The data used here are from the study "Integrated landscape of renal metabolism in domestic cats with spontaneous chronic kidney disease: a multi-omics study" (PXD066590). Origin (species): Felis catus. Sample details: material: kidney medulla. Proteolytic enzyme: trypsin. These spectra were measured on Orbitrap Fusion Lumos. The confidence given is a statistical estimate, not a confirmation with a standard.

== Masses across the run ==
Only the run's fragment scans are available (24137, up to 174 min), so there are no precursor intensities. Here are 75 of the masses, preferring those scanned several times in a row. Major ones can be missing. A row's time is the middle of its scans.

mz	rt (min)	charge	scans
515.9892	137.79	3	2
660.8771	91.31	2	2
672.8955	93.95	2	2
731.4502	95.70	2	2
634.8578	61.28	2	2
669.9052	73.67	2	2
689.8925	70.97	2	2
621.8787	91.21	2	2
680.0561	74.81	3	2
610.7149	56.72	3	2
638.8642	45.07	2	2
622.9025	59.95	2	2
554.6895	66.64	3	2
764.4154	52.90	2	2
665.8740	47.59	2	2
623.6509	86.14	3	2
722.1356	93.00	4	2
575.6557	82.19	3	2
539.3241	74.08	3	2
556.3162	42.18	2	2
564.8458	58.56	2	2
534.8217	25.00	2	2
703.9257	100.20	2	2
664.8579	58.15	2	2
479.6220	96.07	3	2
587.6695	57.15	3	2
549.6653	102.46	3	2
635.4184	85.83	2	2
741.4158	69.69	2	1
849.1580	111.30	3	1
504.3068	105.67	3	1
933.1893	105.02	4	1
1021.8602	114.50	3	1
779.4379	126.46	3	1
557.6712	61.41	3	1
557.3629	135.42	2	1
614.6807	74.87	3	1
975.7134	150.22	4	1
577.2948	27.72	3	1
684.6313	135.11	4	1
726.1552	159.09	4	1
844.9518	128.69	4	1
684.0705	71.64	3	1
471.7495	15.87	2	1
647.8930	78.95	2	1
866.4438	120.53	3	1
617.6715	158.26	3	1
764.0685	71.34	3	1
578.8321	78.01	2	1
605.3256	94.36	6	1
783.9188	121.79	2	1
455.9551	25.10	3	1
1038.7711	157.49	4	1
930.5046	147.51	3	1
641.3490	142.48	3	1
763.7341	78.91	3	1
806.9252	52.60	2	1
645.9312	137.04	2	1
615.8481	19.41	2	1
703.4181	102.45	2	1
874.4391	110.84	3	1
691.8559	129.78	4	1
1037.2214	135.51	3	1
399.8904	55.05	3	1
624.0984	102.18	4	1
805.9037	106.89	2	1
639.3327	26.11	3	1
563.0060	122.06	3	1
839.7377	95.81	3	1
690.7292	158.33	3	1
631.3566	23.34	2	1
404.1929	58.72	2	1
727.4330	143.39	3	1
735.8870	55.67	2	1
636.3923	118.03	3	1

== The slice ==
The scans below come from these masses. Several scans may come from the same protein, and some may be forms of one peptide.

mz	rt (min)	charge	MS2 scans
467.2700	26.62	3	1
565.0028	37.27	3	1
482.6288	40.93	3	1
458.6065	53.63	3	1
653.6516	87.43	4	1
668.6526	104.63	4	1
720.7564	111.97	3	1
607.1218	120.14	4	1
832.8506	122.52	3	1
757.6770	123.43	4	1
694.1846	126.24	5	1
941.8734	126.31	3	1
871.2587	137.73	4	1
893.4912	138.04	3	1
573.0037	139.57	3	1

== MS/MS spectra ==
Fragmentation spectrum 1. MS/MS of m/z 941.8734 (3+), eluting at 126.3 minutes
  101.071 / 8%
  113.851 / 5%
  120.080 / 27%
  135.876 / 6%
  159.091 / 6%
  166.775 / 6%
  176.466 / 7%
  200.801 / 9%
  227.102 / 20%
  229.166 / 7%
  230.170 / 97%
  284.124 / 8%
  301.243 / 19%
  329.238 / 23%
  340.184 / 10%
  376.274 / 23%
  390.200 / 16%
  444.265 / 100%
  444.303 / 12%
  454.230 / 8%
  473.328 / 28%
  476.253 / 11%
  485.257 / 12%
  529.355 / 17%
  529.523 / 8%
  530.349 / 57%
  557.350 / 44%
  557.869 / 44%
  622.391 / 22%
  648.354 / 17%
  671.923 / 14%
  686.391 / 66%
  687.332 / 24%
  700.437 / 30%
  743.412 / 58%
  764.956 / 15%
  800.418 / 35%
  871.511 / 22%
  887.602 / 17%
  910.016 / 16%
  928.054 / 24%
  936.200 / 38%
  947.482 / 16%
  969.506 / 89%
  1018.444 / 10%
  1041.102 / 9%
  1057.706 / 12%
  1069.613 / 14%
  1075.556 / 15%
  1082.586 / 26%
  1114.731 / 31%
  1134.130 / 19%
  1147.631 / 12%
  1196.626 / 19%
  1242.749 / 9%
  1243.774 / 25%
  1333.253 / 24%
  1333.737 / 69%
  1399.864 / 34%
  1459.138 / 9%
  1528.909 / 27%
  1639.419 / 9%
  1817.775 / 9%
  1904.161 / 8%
Interpreted peaks:
376.274 → y1
473.328 → y2
530.349 → y3
887.602 → y4
444.303 → y4^2
1057.706 → y6
529.355 → y6^2
1114.731 → y7
557.869 → y7^2
1243.774 → y8
622.391 → y8^2
671.923 → y9^2
1399.864 → y10
700.437 → y10^2
1528.909 → y11
764.956 → y11^2
871.511 → y13^2
928.054 → y14^2
1041.102 → y16^2
1069.613 → y17^2
1134.130 → y18^2
329.238 → b1
444.265 → b2
557.350 → b3
686.391 → b4
743.412 → b5
969.506 → b7
1082.586 → b8
1196.626 → b9
1147.631 → b18^2
301.243 → a1
936.200 → parent-NH3^3
227.102 → internal-PE
284.124 → internal-EGP
340.184 → internal-PEI
454.230 → internal-PEIN
230.170 → cleaved tag
Peptide matches:
  (tmt)-VDIEGPEINVEGVEGGLK(tmt)GPK(tmt) (99%)

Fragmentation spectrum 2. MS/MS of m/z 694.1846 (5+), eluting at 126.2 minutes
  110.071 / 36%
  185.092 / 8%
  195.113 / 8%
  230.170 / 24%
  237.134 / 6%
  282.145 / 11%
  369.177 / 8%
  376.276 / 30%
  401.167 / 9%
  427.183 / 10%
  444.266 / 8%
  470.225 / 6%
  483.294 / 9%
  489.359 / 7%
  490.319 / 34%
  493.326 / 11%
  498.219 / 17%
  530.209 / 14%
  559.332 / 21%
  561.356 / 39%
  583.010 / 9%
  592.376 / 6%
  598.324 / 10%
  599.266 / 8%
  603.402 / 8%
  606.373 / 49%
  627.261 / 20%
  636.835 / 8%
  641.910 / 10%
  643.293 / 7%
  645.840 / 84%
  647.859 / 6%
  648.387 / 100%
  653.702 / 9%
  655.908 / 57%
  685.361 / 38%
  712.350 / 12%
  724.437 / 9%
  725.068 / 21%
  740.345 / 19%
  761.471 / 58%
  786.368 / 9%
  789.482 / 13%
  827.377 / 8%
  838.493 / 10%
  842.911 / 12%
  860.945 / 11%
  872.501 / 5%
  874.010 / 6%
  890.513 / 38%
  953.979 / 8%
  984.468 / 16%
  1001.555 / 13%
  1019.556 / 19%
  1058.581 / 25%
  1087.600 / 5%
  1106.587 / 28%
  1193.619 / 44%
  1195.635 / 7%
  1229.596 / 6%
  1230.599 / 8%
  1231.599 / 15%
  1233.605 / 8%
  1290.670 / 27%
Interpreted peaks:
376.276 → y1
489.359 → y2
603.402 → y3
789.482 → y4
1001.555 → y6
1058.581 → y7
1195.635 → y8
598.324 → y8^2
647.859 → y9^2
860.945 → y13^2
953.979 → y15^2
444.266 → b2
493.326 → b5^2
606.373 → b7^2
655.908 → b8^2
724.437 → b9^2
483.294 → b9^3
838.493 → b11^2
559.332 → b11^3
874.010 → b12^2
583.010 → b12^3
653.702 → b14^3
725.068 → b16^3
427.183 → internal-PDVD
110.071 → immonium H
230.170 → cleaved tag
Peptide matches:
  (tmt)-VDIK(tmt)APEVHLDAPDVDVHGPDWNLK(tmt) (99%)

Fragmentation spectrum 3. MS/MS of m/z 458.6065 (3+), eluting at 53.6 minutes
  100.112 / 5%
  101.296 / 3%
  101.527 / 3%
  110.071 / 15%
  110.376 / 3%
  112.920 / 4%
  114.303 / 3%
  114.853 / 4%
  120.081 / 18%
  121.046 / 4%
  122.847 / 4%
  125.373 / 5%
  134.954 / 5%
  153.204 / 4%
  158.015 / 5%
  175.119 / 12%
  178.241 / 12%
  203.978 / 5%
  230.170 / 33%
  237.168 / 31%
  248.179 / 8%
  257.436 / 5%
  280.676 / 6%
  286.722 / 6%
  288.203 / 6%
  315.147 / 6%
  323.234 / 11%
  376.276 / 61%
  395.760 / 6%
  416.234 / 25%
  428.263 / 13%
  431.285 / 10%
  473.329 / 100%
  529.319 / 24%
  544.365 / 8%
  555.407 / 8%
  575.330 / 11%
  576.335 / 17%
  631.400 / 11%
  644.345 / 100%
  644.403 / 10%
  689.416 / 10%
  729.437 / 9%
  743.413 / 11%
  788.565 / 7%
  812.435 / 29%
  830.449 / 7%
Interpreted peaks:
376.276 → y1
473.329 → y2
237.168 → y2^2
544.365 → y3
631.400 → y4
416.234 → b2
529.319 → b3
644.345 → b4
743.413 → b5
830.449 → b6
812.435 → b6-H2O
230.170 → cleaved tag
Peptide matches:
  (tmt)-ADIDVSAPK(tmt) (99%)

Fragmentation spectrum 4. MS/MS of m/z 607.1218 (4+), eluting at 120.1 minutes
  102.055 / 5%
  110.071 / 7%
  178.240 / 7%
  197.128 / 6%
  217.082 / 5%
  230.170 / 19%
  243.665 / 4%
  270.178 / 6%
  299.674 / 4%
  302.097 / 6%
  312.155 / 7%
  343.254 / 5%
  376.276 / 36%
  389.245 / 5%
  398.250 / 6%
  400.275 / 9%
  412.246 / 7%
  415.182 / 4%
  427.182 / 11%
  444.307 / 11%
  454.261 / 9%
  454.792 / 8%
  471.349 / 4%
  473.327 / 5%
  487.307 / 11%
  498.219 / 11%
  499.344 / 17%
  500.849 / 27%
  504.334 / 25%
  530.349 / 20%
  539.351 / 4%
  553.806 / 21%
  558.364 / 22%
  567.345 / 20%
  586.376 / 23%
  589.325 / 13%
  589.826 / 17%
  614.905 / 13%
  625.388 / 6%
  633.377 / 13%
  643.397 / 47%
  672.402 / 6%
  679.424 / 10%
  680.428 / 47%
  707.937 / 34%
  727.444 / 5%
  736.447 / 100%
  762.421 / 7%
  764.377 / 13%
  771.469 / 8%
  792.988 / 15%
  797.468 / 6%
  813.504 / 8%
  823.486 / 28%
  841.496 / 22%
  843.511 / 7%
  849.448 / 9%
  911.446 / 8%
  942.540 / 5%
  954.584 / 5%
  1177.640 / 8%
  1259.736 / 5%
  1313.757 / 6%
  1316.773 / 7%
Interpreted peaks:
376.276 → y1
473.327 → y2
530.349 → y3
444.307 → y4^2
500.849 → y5^2
558.364 → y6^2
614.905 → y7^2
679.424 → y8^2
707.937 → y9^2
736.447 → y10^2
792.988 → y11^2
843.511 → y12^2
343.254 → b1
400.275 → b2
499.344 → b3
586.376 → b4
643.397 → b5
841.496 → b7
954.584 → b8
727.444 → y10-H2O^2
625.388 → b5-H2O
823.486 → b7-H2O
471.349 → a3
813.504 → a7
415.182 → internal-GELD
102.055 → immonium E
230.170 → cleaved tag
Peptide matches:
  (tmt)-IGVSGPTLGGELDLK(tmt)GPK(tmt) (99%)

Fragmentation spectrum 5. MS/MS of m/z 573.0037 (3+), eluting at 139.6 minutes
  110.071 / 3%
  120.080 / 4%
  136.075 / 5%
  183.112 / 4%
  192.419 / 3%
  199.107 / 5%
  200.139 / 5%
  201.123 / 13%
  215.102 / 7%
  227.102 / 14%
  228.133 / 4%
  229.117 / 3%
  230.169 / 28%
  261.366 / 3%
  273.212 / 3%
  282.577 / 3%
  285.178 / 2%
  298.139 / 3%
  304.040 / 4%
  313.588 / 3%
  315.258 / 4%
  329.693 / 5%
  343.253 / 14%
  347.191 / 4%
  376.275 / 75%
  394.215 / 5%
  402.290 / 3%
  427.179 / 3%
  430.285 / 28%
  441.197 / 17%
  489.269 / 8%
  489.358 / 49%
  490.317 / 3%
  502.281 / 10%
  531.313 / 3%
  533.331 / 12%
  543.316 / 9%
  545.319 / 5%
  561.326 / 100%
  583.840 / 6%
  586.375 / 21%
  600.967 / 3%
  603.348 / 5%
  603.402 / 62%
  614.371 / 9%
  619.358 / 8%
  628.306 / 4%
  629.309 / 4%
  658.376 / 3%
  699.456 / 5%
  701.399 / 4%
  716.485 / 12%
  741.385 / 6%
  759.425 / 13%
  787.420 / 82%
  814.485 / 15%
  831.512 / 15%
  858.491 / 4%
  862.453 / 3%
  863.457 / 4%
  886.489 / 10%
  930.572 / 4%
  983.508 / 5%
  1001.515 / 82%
Interpreted peaks:
376.275 → y1
489.358 → y2
603.402 → y3
716.485 → y4
831.512 → y5
930.572 → y6
343.253 → b1
430.285 → b2
561.326 → b3
658.376 → b4
787.420 → b5
886.489 → b6
1001.515 → b7
586.375 → y3-NH3
699.456 → y4-NH3
814.485 → y5-NH3
543.316 → b3-H2O
983.508 → b7-H2O
315.258 → a1
402.290 → a2
533.331 → a3
759.425 → a5
858.491 → a6
199.107 → internal-PE-CO
200.139 → internal-LN-CO
201.123 → internal-EV-CO
215.102 → internal-VD
227.102 → internal-PE
228.133 → internal-LN
229.117 → internal-EV
441.197 → internal-PEVD
230.169 → cleaved tag
Peptide matches:
  (tmt)-ISMPEVDLNLK(tmt) (99%)

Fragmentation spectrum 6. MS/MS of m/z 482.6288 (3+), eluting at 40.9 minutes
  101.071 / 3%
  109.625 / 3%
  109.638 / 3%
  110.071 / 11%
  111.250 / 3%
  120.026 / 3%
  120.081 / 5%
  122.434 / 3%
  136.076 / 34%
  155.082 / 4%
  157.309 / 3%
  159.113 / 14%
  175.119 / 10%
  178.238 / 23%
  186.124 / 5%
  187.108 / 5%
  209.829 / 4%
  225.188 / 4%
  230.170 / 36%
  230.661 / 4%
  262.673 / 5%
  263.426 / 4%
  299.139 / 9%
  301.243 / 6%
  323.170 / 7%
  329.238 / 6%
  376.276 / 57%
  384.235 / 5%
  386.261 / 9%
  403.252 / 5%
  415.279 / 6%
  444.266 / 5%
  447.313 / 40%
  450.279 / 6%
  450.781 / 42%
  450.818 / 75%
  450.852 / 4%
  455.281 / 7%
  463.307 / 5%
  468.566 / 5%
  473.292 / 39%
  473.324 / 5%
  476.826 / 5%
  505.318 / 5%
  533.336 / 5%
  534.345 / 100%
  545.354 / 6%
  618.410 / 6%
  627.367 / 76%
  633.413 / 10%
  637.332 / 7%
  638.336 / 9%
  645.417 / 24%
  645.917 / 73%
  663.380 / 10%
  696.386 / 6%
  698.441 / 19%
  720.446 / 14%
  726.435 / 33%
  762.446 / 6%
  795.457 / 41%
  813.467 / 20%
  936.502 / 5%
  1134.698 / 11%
Interpreted peaks:
376.276 → y1
447.313 → y2
534.345 → y3
633.413 → y4
720.446 → y5
329.238 → b1
386.261 → b2
473.292 → b3
627.367 → b5
726.435 → b6
813.467 → b7
455.281 → b3-H2O
795.457 → b7-H2O
301.243 → a1
698.441 → a6
155.082 → internal-PG
159.113 → internal-VS-CO
187.108 → internal-VS
230.170 → cleaved tag
Peptide matches:
  (tmt)-VGSPGVSVSAK(tmt) (99%)

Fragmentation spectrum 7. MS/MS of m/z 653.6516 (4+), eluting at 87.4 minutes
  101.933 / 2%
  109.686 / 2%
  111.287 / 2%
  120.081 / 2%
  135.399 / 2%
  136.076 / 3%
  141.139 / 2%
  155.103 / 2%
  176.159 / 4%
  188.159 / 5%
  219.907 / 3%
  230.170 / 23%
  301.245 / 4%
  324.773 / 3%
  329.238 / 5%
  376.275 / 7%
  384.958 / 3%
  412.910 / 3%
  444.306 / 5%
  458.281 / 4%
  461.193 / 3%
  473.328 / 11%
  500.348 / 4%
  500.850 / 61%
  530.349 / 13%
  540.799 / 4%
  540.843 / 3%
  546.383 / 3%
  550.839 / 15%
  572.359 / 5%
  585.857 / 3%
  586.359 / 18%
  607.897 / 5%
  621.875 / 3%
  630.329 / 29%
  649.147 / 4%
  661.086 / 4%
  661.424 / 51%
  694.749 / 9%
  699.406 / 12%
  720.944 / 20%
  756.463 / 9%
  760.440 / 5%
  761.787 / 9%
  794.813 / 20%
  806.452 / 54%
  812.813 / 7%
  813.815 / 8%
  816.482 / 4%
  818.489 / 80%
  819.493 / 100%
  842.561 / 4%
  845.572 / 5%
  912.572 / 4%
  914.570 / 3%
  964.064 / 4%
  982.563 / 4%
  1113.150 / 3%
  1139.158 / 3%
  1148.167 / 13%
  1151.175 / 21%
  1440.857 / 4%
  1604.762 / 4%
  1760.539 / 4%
Interpreted peaks:
376.275 → y1
473.328 → y2
530.349 → y3
444.306 → y4^2
500.850 → y5^2
607.897 → y7^2
720.944 → y9^2
756.463 → y10^2
661.424 → y12^3
761.787 → y15^3
329.238 → b1
458.281 → b2
630.329 → b4
550.839 → b6^2
586.359 → b7^2
699.406 → b9^2
806.452 → b11^2
694.749 → b13^3
301.245 → a1
649.147 → parent-H2O^4
230.170 → cleaved tag
Peptide matches:
  (tmt)-VEGDLK(tmt)APEVDIK(tmt)GPK(tmt) (99%)

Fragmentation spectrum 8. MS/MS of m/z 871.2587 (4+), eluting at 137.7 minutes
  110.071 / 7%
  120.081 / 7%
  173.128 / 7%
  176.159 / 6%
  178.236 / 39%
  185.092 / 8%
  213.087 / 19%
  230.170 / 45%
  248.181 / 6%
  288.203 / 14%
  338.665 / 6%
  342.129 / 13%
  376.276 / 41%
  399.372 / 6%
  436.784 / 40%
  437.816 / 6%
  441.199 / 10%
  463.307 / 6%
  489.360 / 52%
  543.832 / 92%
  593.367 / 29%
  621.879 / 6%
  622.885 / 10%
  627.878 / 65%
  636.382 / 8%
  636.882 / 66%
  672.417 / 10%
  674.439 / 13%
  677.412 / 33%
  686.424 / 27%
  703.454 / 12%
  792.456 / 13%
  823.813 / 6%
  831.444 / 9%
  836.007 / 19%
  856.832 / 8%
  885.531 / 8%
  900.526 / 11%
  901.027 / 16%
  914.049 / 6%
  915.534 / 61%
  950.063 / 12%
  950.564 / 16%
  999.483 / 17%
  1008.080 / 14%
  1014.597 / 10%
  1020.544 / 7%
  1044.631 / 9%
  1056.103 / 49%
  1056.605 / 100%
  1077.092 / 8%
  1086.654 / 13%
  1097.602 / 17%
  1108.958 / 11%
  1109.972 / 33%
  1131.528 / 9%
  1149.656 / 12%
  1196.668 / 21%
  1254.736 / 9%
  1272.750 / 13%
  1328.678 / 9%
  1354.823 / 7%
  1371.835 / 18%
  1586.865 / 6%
Interpreted peaks:
376.276 → y1
489.360 → y2
703.454 → y4
915.534 → y6
1014.597 → y7
836.007 → y11^2
900.526 → y12^2
950.063 → y13^2
436.784 → b4^2
1086.654 → b6
543.832 → b6^2
593.367 → b7^2
1272.750 → b8
636.882 → b8^2
1371.835 → b9
792.456 → b11^2
1254.736 → b8-H2O
627.878 → b8-H2O^2
677.412 → b9-H2O^2
185.092 → internal-PD-CO
213.087 → internal-PD
441.199 → internal-PDVE
230.170 → cleaved tag
901.027 → y12^2+i
950.564 → y13^2+i
Peptide matches:
  (tmt)-LK(tmt)GDVDVSVPDVEGEIK(tmt)VPDVDIK(tmt) (99%)

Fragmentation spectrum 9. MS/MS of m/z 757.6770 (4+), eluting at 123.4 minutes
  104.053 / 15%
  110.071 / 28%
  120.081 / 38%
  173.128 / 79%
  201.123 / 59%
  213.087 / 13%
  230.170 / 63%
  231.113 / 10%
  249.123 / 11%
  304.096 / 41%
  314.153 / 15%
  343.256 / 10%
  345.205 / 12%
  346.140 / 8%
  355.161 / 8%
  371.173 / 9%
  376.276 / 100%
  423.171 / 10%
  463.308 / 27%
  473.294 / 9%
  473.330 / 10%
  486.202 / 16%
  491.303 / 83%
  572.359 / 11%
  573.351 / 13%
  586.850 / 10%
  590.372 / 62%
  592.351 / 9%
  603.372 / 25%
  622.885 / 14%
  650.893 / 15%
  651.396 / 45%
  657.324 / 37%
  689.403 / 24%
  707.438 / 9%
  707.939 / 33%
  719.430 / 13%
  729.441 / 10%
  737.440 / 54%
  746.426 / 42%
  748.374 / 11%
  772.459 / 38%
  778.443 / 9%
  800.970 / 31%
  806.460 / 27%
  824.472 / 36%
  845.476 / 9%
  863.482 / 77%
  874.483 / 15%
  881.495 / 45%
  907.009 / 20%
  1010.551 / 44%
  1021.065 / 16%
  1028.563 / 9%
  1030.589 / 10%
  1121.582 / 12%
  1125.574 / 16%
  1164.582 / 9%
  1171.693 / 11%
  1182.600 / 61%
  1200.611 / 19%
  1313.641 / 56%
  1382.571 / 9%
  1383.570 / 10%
Interpreted peaks:
376.276 → y1
463.308 → y2
592.351 → y3
689.403 → y4
345.205 → y4^2
746.426 → y5
874.483 → y6
343.256 → b1
573.351 → b7^2
622.885 → b8^2
651.396 → b9^2
707.939 → b10^2
772.459 → b11^2
800.970 → b12^2
907.009 → b14^2
1021.065 → b16^2
230.170 → cleaved tag
Peptide matches:
  (tmt)-LK(tmt)GDVSSVGLEGPDIDLQGPESK(tmt) (99%)

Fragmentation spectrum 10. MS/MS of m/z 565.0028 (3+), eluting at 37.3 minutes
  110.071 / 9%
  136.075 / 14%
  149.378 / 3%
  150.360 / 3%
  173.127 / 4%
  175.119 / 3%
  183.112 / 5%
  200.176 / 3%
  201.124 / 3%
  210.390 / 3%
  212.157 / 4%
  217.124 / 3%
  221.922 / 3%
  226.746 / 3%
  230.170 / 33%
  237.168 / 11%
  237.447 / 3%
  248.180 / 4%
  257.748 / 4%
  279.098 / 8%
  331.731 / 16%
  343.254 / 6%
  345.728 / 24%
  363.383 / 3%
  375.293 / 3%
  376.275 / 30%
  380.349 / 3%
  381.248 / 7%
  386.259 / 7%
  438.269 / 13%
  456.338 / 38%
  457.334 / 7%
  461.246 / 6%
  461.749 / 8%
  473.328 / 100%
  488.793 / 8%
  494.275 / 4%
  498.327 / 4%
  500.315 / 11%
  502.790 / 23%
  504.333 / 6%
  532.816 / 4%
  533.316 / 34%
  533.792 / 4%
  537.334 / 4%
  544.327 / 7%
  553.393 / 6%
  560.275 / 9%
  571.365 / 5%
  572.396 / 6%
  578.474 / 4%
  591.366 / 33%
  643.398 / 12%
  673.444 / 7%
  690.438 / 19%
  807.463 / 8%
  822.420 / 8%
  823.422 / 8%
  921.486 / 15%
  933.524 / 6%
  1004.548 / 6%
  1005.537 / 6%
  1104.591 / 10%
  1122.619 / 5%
Interpreted peaks:
376.275 → y1
473.328 → y2
237.168 → y2^2
572.396 → y3
673.444 → y4
457.334 → b2
643.398 → b4
921.486 → b6
461.246 → b6^2
544.327 → internal-K(tmt)GE
136.075 → immonium Y
230.170 → cleaved tag
Peptide matches:
  VK(tmt)GEYDVTVPK(tmt) (99%)

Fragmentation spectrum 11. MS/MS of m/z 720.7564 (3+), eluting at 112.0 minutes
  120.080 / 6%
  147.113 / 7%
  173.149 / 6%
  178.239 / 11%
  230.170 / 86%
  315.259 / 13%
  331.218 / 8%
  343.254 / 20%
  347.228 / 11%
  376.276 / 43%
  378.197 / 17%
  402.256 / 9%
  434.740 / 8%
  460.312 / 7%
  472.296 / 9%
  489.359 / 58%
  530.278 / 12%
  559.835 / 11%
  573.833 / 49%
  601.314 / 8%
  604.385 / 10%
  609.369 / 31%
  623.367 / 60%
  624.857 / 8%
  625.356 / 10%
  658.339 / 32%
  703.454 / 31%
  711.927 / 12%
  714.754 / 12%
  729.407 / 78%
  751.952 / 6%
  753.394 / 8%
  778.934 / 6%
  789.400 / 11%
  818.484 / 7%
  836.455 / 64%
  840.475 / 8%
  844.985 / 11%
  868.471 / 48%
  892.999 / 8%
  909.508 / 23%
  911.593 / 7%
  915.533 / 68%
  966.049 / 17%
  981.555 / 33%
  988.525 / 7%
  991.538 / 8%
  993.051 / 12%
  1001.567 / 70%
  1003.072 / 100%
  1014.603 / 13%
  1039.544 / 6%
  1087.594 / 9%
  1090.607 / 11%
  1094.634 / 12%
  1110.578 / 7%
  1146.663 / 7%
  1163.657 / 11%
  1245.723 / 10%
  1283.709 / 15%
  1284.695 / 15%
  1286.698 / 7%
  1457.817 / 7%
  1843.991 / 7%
Interpreted peaks:
376.276 → y1
489.359 → y2
604.385 → y3
703.454 → y4
818.484 → y5
915.533 → y6
1014.603 → y7
751.952 → y9^2
844.985 → y11^2
909.508 → y12^2
343.254 → b1
472.296 → b2
789.400 → b5
1146.663 → b6
573.833 → b6^2
1245.723 → b7
623.367 → b7^2
1457.817 → b9
729.407 → b9^2
778.934 → b10^2
836.455 → b11^2
892.999 → b12^2
315.259 → a1
714.754 → parent-H2O^3
230.170 → cleaved tag
Peptide matches:
  (tmt)-IEGEMK(tmt)VPDVDIK(tmt) (99%)

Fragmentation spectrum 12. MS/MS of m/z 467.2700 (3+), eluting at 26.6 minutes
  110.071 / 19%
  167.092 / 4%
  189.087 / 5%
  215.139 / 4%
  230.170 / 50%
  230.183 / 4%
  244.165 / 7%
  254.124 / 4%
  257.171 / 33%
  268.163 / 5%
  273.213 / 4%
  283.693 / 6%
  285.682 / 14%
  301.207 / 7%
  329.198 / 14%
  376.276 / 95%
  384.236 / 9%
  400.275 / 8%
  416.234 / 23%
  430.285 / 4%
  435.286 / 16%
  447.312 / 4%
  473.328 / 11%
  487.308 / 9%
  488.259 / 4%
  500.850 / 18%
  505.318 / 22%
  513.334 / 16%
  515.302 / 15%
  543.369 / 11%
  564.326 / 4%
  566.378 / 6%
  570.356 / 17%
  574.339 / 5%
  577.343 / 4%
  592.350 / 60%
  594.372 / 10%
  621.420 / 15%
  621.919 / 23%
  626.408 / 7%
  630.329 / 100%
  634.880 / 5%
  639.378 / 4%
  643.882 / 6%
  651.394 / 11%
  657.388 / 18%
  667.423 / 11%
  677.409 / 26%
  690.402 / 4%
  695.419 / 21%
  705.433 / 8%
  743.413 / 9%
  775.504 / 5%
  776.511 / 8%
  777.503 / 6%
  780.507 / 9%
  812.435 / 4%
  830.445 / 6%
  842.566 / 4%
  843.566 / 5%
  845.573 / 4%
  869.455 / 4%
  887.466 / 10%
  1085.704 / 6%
Interpreted peaks:
376.276 → y1
513.334 → y2
257.171 → y2^2
570.356 → y3
285.682 → y3^2
657.388 → y4
329.198 → y4^2
301.207 → b1
416.234 → b2
515.302 → b3
630.329 → b4
743.413 → b5
830.445 → b6
887.466 → b7
639.378 → y4-H2O
812.435 → b6-H2O
869.455 → b7-H2O
273.213 → a1
487.308 → a3
110.071 → immonium H
230.170 → cleaved tag
Peptide matches:
  (tmt)-ADVDISGHK(tmt) (99%)

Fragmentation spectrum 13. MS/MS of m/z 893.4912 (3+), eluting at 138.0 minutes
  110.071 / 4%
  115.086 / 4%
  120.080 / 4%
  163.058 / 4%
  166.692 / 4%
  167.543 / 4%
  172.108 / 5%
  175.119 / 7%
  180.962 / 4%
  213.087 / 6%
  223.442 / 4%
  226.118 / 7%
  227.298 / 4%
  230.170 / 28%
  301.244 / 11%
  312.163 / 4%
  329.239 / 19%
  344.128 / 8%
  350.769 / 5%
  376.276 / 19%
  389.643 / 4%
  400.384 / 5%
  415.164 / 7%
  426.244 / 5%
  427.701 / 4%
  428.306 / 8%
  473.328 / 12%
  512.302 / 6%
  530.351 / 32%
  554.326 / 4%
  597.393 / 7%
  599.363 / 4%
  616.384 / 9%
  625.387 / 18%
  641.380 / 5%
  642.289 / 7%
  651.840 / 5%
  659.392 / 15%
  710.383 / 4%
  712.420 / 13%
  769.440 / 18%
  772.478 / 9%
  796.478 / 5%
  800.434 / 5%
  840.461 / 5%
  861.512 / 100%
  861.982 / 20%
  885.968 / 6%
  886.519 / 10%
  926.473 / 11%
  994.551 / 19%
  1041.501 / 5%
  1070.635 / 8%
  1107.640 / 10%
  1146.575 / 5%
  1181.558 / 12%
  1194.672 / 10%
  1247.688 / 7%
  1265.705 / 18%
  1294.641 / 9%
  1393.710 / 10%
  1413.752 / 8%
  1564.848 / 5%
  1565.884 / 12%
Interpreted peaks:
376.276 → y1
473.328 → y2
530.351 → y3
659.392 → y4
772.478 → y5
886.519 → y6
1070.635 → y8
1413.752 → y11
512.302 → b3
625.387 → b4
712.420 → b5
769.440 → b6
994.551 → b8
1107.640 → b9
1194.672 → b10
1265.705 → b11
641.380 → y4-H2O
1247.688 → b11-H2O
597.393 → a4
344.128 → internal-PDM
415.164 → internal-APDM
642.289 → internal-PDMALN
230.170 → cleaved tag
Peptide matches:
  (tmt)-GPQISGPQISAPDMALNLEGPK(tmt) (99%)

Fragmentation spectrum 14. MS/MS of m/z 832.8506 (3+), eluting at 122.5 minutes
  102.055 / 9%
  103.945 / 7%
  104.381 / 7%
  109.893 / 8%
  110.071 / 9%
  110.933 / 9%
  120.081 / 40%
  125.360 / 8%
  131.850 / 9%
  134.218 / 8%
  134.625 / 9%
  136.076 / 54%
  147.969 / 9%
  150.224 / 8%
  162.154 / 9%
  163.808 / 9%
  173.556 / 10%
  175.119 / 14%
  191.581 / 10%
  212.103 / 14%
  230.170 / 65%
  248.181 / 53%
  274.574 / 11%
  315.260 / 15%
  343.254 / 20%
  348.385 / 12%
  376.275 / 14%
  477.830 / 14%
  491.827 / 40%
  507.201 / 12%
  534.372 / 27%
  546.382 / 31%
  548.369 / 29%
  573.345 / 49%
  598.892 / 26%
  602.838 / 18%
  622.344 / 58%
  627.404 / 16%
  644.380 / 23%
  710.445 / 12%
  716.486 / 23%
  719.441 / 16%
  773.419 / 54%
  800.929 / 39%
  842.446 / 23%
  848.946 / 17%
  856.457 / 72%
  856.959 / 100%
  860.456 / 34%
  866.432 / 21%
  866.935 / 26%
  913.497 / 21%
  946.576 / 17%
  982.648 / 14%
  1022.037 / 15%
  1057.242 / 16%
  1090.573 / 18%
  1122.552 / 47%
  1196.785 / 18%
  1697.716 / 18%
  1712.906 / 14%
Interpreted peaks:
376.275 → y1
546.382 → y3
716.486 → y5
946.576 → y7
343.254 → b1
982.648 → b5
491.827 → b5^2
548.369 → b6^2
1196.785 → b7
598.892 → b7^2
627.404 → b8^2
719.441 → b10^2
710.445 → b10-H2O^2
315.260 → a1
102.055 → immonium E
230.170 → cleaved tag
Peptide matches:
  (tmt)-LK(tmt)GPQITGPSLETGLGLK(tmt) (99%)

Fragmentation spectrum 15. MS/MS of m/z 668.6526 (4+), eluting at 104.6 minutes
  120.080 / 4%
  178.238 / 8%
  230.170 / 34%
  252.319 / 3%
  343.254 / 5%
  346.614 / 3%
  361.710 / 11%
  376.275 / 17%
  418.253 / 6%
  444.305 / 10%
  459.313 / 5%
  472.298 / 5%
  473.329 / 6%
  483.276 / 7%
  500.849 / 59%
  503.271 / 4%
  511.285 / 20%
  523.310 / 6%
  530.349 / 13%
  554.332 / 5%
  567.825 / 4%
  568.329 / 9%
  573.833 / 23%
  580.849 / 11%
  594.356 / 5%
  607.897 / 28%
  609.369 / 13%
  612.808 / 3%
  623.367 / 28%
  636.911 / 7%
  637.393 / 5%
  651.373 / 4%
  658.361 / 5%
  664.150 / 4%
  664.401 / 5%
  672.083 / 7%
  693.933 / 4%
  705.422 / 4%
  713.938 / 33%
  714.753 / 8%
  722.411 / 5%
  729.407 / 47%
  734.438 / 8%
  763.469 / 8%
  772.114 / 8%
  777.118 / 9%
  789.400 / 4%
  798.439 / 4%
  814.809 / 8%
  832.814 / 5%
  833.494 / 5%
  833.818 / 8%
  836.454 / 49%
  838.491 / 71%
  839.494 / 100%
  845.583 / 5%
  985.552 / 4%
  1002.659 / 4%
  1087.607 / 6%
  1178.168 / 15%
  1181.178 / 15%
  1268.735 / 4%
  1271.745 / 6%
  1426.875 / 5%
Against scan 11, this peptide measures about 511.33 Da heavier. The peaks in common include scan 11's b1, b2, b5, b6^2, b7^2, b9^2, b11^2 and y1. Moved by the same mass: scan 11's y6 to 1426.875 (y9 here).
Interpreted peaks:
376.275 → y1
473.329 → y2
530.349 → y3
444.305 → y4^2
500.849 → y5^2
607.897 → y7^2
1426.875 → y9
713.938 → y9^2
763.469 → y10^2
672.083 → y12^3
777.118 → y15^3
343.254 → b1
472.298 → b2
658.361 → b4
789.400 → b5
573.833 → b6^2
623.367 → b7^2
729.407 → b9^2
836.454 → b11^2
714.753 → b13^3
705.422 → y9-NH3^2
664.150 → parent-H2O^4
664.401 → parent-NH3^4
230.170 → cleaved tag
Peptide matches:
  (tmt)-IEGEMK(tmt)VPDVDIK(tmt)GPK(tmt) (99%)

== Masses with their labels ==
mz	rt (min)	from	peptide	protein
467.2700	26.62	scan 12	(tmt)-ADVDISGHK(tmt)	AHNAK
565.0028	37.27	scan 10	VK(tmt)GEYDVTVPK(tmt)	AHNAK
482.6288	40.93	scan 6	(tmt)-VGSPGVSVSAK(tmt)	AHNAK
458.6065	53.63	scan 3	(tmt)-ADIDVSAPK(tmt)	AHNAK
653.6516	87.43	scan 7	(tmt)-VEGDLK(tmt)APEVDIK(tmt)GPK(tmt)	AHNAK
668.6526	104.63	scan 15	(tmt)-IEGEMK(tmt)VPDVDIK(tmt)GPK(tmt)	AHNAK
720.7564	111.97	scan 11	(tmt)-IEGEMK(tmt)VPDVDIK(tmt)	AHNAK
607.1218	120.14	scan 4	(tmt)-IGVSGPTLGGELDLK(tmt)GPK(tmt)	AHNAK
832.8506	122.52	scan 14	(tmt)-LK(tmt)GPQITGPSLETGLGLK(tmt)	AHNAK
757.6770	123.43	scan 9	(tmt)-LK(tmt)GDVSSVGLEGPDIDLQGPESK(tmt)	AHNAK
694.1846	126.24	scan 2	(tmt)-VDIK(tmt)APEVHLDAPDVDVHGPDWNLK(tmt)	AHNAK
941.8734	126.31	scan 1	(tmt)-VDIEGPEINVEGVEGGLK(tmt)GPK(tmt)	AHNAK
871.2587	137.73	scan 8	(tmt)-LK(tmt)GDVDVSVPDVEGEIK(tmt)VPDVDIK(tmt)	AHNAK
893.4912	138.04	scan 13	(tmt)-GPQISGPQISAPDMALNLEGPK(tmt)	AHNAK
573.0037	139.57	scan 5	(tmt)-ISMPEVDLNLK(tmt)	AHNAK

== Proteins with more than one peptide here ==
- Scans 1, 2, 3, 4, 5, 6, 7, 8, 9, 10, 11, 12, 13, 14 and 15: 15 peptides of PDZ domain-containing protein (AHNAK, A0ABI8ARC1). These scans cover residues 255-265, 376-393, 774-782, 830-840, 1090-1105, 1335-1358, 2524-2532, 2847-2862, 3436-3460, 3497-3517, 4116-4126, 4789-4806, 5067-5089 and 5309-5330 of its 5751 residues.